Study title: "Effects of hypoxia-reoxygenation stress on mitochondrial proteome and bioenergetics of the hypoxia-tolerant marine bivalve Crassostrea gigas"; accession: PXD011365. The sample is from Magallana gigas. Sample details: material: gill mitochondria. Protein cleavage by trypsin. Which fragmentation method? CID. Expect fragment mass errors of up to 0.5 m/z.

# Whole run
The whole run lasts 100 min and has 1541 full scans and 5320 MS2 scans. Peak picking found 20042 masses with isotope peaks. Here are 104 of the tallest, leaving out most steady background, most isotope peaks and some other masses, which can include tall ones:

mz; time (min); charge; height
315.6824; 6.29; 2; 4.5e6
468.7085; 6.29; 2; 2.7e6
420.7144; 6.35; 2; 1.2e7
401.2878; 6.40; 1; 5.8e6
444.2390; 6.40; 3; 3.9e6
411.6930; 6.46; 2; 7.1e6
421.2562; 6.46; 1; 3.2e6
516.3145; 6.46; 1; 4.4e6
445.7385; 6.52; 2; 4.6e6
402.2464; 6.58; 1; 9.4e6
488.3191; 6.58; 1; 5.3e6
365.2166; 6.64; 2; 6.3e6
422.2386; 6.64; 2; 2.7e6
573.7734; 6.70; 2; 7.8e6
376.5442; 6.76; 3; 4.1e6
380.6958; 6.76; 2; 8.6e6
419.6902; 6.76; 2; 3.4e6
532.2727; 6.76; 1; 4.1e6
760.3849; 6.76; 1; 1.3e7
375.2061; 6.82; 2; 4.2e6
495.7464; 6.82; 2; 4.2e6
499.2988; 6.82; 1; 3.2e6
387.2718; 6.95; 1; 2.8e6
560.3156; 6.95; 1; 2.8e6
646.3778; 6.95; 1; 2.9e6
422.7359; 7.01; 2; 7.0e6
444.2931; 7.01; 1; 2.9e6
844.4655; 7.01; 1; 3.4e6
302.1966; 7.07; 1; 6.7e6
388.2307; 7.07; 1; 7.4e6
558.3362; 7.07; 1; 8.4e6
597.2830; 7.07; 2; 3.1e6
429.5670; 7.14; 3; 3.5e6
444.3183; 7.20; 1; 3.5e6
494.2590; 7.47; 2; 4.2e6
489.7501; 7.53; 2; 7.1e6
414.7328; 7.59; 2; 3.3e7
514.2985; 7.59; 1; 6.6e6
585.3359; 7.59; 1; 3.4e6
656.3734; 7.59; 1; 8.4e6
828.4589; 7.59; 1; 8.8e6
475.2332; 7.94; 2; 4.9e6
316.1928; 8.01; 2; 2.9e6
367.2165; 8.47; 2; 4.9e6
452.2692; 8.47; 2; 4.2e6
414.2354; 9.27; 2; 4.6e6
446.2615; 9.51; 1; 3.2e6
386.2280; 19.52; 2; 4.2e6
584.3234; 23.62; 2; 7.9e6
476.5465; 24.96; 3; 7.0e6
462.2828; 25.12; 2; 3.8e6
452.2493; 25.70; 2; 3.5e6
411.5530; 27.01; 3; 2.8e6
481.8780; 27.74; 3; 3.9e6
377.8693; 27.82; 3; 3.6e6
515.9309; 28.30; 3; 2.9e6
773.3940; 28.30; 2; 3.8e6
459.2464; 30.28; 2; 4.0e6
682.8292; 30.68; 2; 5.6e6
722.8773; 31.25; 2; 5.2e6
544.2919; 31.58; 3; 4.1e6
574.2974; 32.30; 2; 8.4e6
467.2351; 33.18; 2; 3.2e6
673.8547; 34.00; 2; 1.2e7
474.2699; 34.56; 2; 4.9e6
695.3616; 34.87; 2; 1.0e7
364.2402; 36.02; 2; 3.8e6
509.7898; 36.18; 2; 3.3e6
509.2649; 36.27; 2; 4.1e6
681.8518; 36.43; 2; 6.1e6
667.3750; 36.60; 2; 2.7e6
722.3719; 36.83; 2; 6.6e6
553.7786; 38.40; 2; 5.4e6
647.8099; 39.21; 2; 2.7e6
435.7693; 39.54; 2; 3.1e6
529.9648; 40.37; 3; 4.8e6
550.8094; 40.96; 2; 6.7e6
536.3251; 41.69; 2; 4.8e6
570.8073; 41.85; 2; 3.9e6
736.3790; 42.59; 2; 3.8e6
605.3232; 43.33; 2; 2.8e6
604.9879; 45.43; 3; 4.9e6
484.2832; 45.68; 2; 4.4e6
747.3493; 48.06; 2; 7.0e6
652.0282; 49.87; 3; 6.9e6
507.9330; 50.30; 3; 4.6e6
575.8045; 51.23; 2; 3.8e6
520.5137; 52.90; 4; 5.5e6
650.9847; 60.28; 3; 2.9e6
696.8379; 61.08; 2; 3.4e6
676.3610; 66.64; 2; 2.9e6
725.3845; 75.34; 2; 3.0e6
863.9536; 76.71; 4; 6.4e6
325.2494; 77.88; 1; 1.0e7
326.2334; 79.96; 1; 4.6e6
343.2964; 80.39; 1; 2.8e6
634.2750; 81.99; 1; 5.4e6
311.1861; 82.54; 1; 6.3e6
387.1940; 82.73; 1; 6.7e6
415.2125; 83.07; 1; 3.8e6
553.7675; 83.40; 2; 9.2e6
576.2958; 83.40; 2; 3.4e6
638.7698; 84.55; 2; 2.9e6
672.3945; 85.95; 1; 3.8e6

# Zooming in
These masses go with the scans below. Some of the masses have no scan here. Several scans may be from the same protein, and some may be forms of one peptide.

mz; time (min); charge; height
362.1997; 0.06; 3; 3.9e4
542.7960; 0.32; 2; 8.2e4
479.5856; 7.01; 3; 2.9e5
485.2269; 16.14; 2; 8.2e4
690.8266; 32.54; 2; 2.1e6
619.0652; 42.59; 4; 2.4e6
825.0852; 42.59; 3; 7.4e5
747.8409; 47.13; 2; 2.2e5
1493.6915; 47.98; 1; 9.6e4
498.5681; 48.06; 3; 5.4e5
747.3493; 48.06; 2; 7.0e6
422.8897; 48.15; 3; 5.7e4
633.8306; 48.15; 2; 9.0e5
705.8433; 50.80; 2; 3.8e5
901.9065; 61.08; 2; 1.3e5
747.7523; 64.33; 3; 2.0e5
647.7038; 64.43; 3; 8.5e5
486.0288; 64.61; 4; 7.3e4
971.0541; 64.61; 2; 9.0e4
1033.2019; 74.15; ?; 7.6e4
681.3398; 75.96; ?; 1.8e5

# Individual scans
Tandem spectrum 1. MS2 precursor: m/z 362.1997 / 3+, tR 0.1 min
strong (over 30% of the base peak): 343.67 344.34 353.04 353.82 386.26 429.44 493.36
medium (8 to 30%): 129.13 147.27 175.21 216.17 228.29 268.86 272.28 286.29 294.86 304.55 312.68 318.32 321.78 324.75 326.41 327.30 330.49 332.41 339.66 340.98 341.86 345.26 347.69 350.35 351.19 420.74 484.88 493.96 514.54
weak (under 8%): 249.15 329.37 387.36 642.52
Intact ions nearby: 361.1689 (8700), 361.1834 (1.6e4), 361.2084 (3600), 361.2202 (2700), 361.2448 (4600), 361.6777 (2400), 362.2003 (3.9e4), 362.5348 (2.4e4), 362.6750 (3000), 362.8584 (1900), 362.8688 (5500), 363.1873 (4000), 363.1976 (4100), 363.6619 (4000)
ID: VKSQQQNPR
Confidence in the match: 99%
Competing matches: none
Peak annotations:
y1: 175.21
y2: 272.28
y3: 386.26
y4: 514.54
y5: 642.52
y5²⁺: 321.78
y7²⁺: 429.44
y8²⁺: 493.36
y8³⁺: 329.37
b2: 228.29
b5²⁺: 286.29
b6²⁺: 350.35
y3+i: 387.36

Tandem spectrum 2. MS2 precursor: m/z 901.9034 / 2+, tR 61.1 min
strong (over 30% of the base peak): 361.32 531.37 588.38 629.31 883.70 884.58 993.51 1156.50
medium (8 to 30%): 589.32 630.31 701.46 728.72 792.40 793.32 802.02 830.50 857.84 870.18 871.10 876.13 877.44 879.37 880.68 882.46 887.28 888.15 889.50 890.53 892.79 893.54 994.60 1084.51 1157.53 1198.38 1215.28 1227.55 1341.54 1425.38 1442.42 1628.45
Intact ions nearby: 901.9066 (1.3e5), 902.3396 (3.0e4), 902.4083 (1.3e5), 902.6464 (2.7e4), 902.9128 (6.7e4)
ID: EAFNNAYM[+31.9898]ELGGLGER
Confidence in the match: 90%
Competing matches: none
Peak annotations:
y3: 361.32
y5: 531.37
y6: 588.38
y7: 701.46
y8: 830.50
y9: 993.51
y10: 1156.50
y11: 1227.55
y12: 1341.54
y13²⁺: 728.72
y14²⁺: 802.02
b6-H2O: 629.31
b7-H2O: 792.40
b7-NH3: 793.32
b9-H2O: 1084.51
precursor-H2O²⁺: 892.79
y6+i: 589.32
y9+i: 994.60
y10+i: 1157.53

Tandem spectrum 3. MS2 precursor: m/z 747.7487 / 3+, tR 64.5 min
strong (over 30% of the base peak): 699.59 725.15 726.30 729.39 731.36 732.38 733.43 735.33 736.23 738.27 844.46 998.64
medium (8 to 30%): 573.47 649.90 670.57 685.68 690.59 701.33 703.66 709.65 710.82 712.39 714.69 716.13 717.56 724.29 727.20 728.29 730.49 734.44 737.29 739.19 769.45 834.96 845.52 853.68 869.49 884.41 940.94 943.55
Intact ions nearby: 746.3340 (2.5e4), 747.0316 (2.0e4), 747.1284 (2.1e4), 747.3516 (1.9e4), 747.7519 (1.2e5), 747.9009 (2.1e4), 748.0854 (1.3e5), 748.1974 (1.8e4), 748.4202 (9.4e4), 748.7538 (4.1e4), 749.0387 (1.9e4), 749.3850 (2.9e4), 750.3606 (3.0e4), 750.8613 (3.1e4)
ID: N[+0.9840]GKISNIKAEELVVGDVIDVK
Confidence in the match: 70%
Competing matches: NGKISN[+0.9840]IKAEELVVGDVIDVK (confidence 5%); none of these (confidence 25%)
Same sequence; the site is what is uncertain.
Peak annotations (first sequence):
y5: 573.47
y8: 844.46
y9: 943.55
b7: 728.29
b12²⁺: 649.90
b13²⁺: 699.59
b16²⁺: 834.96
b17²⁺: 884.41
b18²⁺: 940.94
b19²⁺: 998.64
b13-H2O²⁺ or y19³⁺: 690.59
y8+i: 845.52

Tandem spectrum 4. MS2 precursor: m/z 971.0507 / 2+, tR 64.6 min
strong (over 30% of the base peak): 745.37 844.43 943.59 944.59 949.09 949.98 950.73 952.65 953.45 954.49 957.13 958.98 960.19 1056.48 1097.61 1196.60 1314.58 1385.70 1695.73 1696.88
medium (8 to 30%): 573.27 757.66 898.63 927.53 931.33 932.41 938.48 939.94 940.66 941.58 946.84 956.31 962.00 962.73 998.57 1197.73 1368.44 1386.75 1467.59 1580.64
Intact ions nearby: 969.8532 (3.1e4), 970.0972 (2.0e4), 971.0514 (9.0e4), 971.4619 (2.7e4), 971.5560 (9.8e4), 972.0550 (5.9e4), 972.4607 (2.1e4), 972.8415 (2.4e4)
ID: ISNIKAEELVVGDVIDVK
Confidence in the match: 99%
Competing matches: none
Peak annotations:
y5: 573.27
y7: 745.37
y8: 844.43
y9: 943.59
y10: 1056.48
y12: 1314.58
y13: 1385.70
y14²⁺: 757.66
b9: 998.57
b10: 1097.61
b11: 1196.60
b16: 1695.73
precursor-H2O²⁺: 962.00
b11+i: 1197.73
y13+i: 1386.75
b16+i: 1696.88

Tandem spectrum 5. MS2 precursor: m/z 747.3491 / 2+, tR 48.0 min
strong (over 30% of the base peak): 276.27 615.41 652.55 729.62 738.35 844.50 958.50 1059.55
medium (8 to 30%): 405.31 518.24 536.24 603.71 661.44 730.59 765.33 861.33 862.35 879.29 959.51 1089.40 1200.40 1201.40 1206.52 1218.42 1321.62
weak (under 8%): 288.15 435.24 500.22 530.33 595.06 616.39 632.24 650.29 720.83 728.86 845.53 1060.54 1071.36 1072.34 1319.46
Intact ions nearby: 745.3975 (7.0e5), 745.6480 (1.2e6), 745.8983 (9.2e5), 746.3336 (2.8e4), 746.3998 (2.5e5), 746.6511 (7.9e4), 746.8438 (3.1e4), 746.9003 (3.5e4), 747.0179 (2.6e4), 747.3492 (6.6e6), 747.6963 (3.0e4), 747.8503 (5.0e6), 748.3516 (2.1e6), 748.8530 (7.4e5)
ID: TADFTNDNPLETR
Confidence in the match: 99%
Competing matches: none
Peak annotations:
y2: 276.27
y3: 405.31
y5: 615.41
y6: 729.62
y7: 844.50
y8: 958.50
y9: 1059.55
y9²⁺: 530.33
y10: 1206.52
y10²⁺: 603.71
y11: 1321.62
y11²⁺: 661.44
b3: 288.15
b4: 435.24
b5: 536.24
b6: 650.29
b7: 765.33
b8: 879.29
b10: 1089.40
b11: 1218.42
b12: 1319.46
y4-H2O: 500.22
y11-H2O²⁺: 652.55
b6-H2O: 632.24
b8-H2O: 861.33
b8-NH3: 862.35
b10-H2O: 1071.36
b10-NH3: 1072.34
b11-H2O: 1200.40
y4 or b5-H2O: 518.24
precursor-H2O²⁺: 738.35
y5+i: 616.39
y6+i: 730.59
y7+i: 845.53
y8+i: 959.51
y9+i: 1060.54
b11-H2O+i: 1201.40

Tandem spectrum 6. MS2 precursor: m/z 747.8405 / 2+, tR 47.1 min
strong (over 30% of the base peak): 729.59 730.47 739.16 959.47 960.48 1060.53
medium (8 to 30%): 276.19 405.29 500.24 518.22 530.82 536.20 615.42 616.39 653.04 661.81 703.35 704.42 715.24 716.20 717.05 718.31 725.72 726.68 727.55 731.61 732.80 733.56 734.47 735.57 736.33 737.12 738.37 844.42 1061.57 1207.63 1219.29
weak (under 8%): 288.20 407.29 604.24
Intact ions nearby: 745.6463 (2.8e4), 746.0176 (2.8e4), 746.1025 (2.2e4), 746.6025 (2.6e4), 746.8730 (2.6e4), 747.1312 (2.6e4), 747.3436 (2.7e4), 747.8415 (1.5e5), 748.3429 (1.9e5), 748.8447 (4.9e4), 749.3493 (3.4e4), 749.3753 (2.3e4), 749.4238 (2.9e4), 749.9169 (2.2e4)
Relative to scan 5, the neutral mass is about 0.98 Da heavier. Recurring here: that scan's b5, y2, y3, y5, y6, y7, y9²⁺ and y11²⁺.
ID: TADFTN[+0.9840]DNPLETR
Confidence in the match: 90%
Competing matches: TADFTNDN[+0.9840]PLETR (confidence 5%)
Same sequence; the site is what is uncertain.
Peak annotations (first sequence):
y2: 276.19
y3: 405.29
y5: 615.42
y6: 729.59
y7: 844.42
y8: 959.47
y9: 1060.53
y9²⁺: 530.82
y10: 1207.63
y10²⁺: 604.24
y11²⁺: 661.81
b3: 288.20
b5: 536.20
y4-H2O: 500.24
a4: 407.29
b5-H2O or y4: 518.22
precursor-H2O²⁺: 739.16
y5+i: 616.39
y8+i: 960.48
y9+i: 1061.57

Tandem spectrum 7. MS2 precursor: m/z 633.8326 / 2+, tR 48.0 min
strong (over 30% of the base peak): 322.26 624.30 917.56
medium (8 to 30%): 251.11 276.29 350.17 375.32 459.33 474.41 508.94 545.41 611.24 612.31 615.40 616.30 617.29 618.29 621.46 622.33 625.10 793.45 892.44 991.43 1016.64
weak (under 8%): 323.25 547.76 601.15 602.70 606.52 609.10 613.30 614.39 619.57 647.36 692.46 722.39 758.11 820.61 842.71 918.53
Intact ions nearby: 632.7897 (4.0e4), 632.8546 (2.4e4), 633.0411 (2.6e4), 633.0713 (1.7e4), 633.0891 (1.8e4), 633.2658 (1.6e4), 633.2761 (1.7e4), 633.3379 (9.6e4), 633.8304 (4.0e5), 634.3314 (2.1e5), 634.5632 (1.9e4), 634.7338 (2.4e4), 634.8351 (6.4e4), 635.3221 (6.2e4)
ID: SM[+31.9898]VPQFAVVTR
Confidence in the match: 90%
Competing matches: none
Peak annotations:
y2: 276.29
y3: 375.32
y4: 474.41
y5: 545.41
y6: 692.46
y7: 820.61
y8: 917.56
y8²⁺: 459.33
y9: 1016.64
y9²⁺: 508.94
b2: 251.11
b3: 350.17
b6: 722.39
b7: 793.45
b8: 892.44
b9: 991.43
a3: 322.26
y8+i: 918.53

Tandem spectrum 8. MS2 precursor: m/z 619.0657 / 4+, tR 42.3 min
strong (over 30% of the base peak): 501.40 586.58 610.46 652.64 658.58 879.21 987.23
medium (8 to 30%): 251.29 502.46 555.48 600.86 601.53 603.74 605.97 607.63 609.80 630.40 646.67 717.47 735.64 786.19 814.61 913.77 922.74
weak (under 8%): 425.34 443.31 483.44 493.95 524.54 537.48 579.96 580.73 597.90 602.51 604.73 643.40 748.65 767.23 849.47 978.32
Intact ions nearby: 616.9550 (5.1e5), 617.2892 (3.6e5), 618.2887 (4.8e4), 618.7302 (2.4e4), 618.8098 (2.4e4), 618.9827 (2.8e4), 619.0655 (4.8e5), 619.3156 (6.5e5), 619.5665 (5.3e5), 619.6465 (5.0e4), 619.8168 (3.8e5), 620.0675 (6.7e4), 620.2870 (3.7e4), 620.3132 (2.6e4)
ID: VITAHGFKVDNSSLTGESEPQTR
Confidence in the match: 90%
Competing matches: none
Peak annotations:
y4: 501.40
y4²⁺: 251.29
y5: 630.40
y6: 717.47
y12²⁺: 646.67
b14²⁺: 735.64
b15²⁺: 786.19
b15³⁺: 524.54
b16²⁺: 814.61
b17²⁺: 879.21
b17³⁺: 586.58
b18²⁺: 922.74
b19²⁺: 987.23
b19³⁺: 658.58
y4-H2O: 483.44
b18-H2O²⁺: 913.77
y4+i: 502.46

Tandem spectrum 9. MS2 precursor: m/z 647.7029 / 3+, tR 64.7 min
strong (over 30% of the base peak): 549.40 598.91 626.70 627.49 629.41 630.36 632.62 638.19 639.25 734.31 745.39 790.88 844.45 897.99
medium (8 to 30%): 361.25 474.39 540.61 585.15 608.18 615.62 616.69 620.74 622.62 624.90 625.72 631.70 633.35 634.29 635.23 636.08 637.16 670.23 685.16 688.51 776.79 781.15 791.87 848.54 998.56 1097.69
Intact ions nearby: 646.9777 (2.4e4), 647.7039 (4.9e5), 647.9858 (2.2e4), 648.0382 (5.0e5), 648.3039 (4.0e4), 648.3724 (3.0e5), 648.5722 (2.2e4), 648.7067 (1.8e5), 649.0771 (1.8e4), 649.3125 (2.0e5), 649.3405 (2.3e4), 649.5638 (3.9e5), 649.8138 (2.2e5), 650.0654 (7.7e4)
The same neutral mass as scan 4, in a different charge state and at about the same time. Recurring here: scan 4's b9, b10, y7 and y8.
ID: ISNIKAEELVVGDVIDVK
Confidence in the match: 99%
Competing matches: none
Peak annotations:
y3: 361.25
y4: 474.39
y6: 688.51
y7: 745.39
y8: 844.45
b9: 998.56
b10: 1097.69
b10²⁺: 549.40
b11²⁺: 598.91
b13²⁺: 685.16
b14²⁺: 734.31
b15²⁺: 790.88
b16²⁺: 848.54
b17²⁺: 897.99
b10-H2O²⁺: 540.61
b6 or b12²⁺: 627.49

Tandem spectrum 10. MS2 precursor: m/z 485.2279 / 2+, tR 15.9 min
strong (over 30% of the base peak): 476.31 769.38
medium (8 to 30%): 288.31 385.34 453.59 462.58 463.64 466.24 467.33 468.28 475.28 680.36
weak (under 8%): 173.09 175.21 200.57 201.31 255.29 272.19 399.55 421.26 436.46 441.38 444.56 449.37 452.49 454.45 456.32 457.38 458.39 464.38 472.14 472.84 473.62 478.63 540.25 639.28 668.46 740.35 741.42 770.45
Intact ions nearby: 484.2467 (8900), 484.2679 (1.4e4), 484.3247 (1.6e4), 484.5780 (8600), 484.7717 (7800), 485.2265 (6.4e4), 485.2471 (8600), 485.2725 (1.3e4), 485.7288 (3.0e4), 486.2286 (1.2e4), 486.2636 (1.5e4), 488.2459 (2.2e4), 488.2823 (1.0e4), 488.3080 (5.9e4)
ID: SSPASFMSR
Confidence in the match: 65%
Competing matches: none of these (confidence 35%)
Peak annotations:
y4: 540.25
b3: 272.19
y6-H2O or a7: 680.36
precursor-H2O²⁺: 476.31

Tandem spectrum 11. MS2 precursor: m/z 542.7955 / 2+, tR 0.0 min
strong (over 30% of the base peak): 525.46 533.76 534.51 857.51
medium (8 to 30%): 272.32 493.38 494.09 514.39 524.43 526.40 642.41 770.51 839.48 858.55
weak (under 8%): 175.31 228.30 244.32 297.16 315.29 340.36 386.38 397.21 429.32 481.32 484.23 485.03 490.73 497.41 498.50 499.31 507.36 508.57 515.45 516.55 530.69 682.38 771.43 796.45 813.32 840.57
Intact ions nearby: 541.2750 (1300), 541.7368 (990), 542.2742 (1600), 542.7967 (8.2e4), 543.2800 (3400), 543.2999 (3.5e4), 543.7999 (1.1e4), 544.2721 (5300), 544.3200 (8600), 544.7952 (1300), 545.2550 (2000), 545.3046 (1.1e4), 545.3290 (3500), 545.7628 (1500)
The same neutral mass as scan 1, in a different charge state and at about the same time. Recurring here: scan 1's b2, y1, y2, y3, y4, y5, y7²⁺ and y8²⁺.
ID: VKSQQQNPR
Confidence in the match: 99%
Competing matches: none
Peak annotations:
y1: 175.31
y2: 272.32
y3: 386.38
y4: 514.39
y5: 642.41
y6: 770.51
y7: 857.51
y7²⁺: 429.32
y8²⁺: 493.38
b2: 228.30
b3: 315.29
y4-NH3: 497.41
y7-H2O: 839.48
b6-NH3: 682.38
b7-NH3: 796.45
precursor-H2O²⁺: 533.76
y6+i: 771.43
y7+i: 858.55

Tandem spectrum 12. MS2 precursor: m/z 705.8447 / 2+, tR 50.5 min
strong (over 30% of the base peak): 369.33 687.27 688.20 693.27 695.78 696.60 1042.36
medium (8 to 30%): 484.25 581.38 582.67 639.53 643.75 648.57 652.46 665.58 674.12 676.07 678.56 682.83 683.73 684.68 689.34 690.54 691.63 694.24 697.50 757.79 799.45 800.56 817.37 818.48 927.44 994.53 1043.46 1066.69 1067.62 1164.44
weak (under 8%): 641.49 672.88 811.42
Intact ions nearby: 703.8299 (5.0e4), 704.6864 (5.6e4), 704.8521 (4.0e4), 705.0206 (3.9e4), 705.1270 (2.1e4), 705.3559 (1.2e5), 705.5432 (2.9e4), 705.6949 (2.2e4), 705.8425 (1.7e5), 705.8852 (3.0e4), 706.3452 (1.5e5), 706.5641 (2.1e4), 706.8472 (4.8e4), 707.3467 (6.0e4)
ID: FVGLM[+31.9898]SM[+15.9949]IDPPR
Confidence in the match: 35%
Competing matches: none of these (confidence 65%)
Peak annotations:
y3: 369.33
y4: 484.25
y8: 994.53
y10: 1164.44
y10²⁺: 582.67
b8: 927.44
b9: 1042.36
precursor-H2O²⁺: 696.60
b9+i: 1043.46

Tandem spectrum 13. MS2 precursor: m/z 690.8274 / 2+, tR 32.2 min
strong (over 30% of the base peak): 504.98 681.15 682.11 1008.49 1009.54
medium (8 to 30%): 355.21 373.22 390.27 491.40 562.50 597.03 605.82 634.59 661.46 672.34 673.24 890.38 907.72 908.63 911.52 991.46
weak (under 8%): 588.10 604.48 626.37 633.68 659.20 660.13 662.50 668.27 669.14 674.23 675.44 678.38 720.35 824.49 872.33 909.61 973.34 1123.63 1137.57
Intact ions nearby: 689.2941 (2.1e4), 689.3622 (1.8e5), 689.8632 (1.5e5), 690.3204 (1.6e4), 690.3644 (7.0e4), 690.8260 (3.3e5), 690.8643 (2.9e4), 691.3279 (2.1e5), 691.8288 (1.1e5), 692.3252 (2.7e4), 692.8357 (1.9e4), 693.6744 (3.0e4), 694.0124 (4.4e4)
ID: LGSDPSM[+31.9898]GLTSQR
Confidence in the match: 90%
Competing matches: none
Peak annotations:
y3: 390.27
y4: 491.40
y5: 604.48
y6: 661.46
y7: 824.49
y8: 911.52
y9: 1008.49
y9²⁺: 504.98
y10: 1123.63
y10²⁺: 562.50
y11²⁺: 605.82
y12²⁺: 634.59
b4: 373.22
b7: 720.35
b9: 890.38
b10: 991.46
y11-H2O²⁺: 597.03
b4-H2O: 355.21
b9-H2O: 872.33
b10-H2O: 973.34
precursor-H2O²⁺: 682.11
y6+i: 662.50
y9+i: 1009.54

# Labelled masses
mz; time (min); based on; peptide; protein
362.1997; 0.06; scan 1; VKSQQQNPR; Sodium/potassium-transporting ATPase subunit alpha (K1R0L4)
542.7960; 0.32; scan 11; VKSQQQNPR; Sodium/potassium-transporting ATPase subunit alpha (K1R0L4)
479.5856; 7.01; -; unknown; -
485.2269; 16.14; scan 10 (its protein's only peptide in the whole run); SSPASFMSR (uncertain); FCH domain only protein 2 (A0A8W8MYP8), if the peptide is right (rests on one peptide)
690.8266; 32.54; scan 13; LGSDPSM[+31.9898]GLTSQR; Sodium/potassium-transporting ATPase subunit alpha (K1R0L4)
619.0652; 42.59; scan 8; VITAHGFKVDNSSLTGESEPQTR; Sodium/potassium-transporting ATPase subunit alpha (K1R0L4)
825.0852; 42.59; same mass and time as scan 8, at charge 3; VITAHGFKVDNSSLTGESEPQTR; Sodium/potassium-transporting ATPase subunit alpha (K1R0L4)
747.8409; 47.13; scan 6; TADFTN[+0.9840]DNPLETR (site uncertain); Sodium/potassium-transporting ATPase subunit alpha (K1R0L4)
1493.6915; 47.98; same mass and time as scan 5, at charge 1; TADFTNDNPLETR; Sodium/potassium-transporting ATPase subunit alpha (K1R0L4)
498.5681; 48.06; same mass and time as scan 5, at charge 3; TADFTNDNPLETR; Sodium/potassium-transporting ATPase subunit alpha (K1R0L4)
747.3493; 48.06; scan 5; TADFTNDNPLETR; Sodium/potassium-transporting ATPase subunit alpha (K1R0L4)
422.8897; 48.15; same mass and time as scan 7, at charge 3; SM[+31.9898]VPQFAVVTR; Sodium/potassium-transporting ATPase subunit alpha (K1R0L4)
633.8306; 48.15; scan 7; SM[+31.9898]VPQFAVVTR; Sodium/potassium-transporting ATPase subunit alpha (K1R0L4)
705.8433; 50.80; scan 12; FVGLM[+31.9898]SM[+15.9949]IDPPR (only a guess); Sodium/potassium-transporting ATPase subunit alpha (K1R0L4), if the peptide is right
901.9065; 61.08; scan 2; EAFNNAYM[+31.9898]ELGGLGER; Sodium/potassium-transporting ATPase subunit alpha (K1R0L4)
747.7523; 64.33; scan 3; N[+0.9840]GKISNIKAEELVVGDVIDVK (uncertain); Sodium/potassium-transporting ATPase subunit alpha (K1R0L4), if the peptide is right
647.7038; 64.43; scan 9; ISNIKAEELVVGDVIDVK; Sodium/potassium-transporting ATPase subunit alpha (K1R0L4)
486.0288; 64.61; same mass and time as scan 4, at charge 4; ISNIKAEELVVGDVIDVK; Sodium/potassium-transporting ATPase subunit alpha (K1R0L4)
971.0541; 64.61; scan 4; ISNIKAEELVVGDVIDVK; Sodium/potassium-transporting ATPase subunit alpha (K1R0L4)
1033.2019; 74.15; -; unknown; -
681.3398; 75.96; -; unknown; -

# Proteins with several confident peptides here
- Scans 1, 2, 4, 5, 6, 7, 8, 9, 11 and 13: 7 peptides of Sodium/potassium-transporting ATPase subunit alpha (CGI_10005591, K1R0L4, Magallana gigas). These scans cover residues 40-48, 99-111, 207-217, 221-238, 249-284 and 562-577 of its 1050 residues. Scans 3 and 12 may belong here too.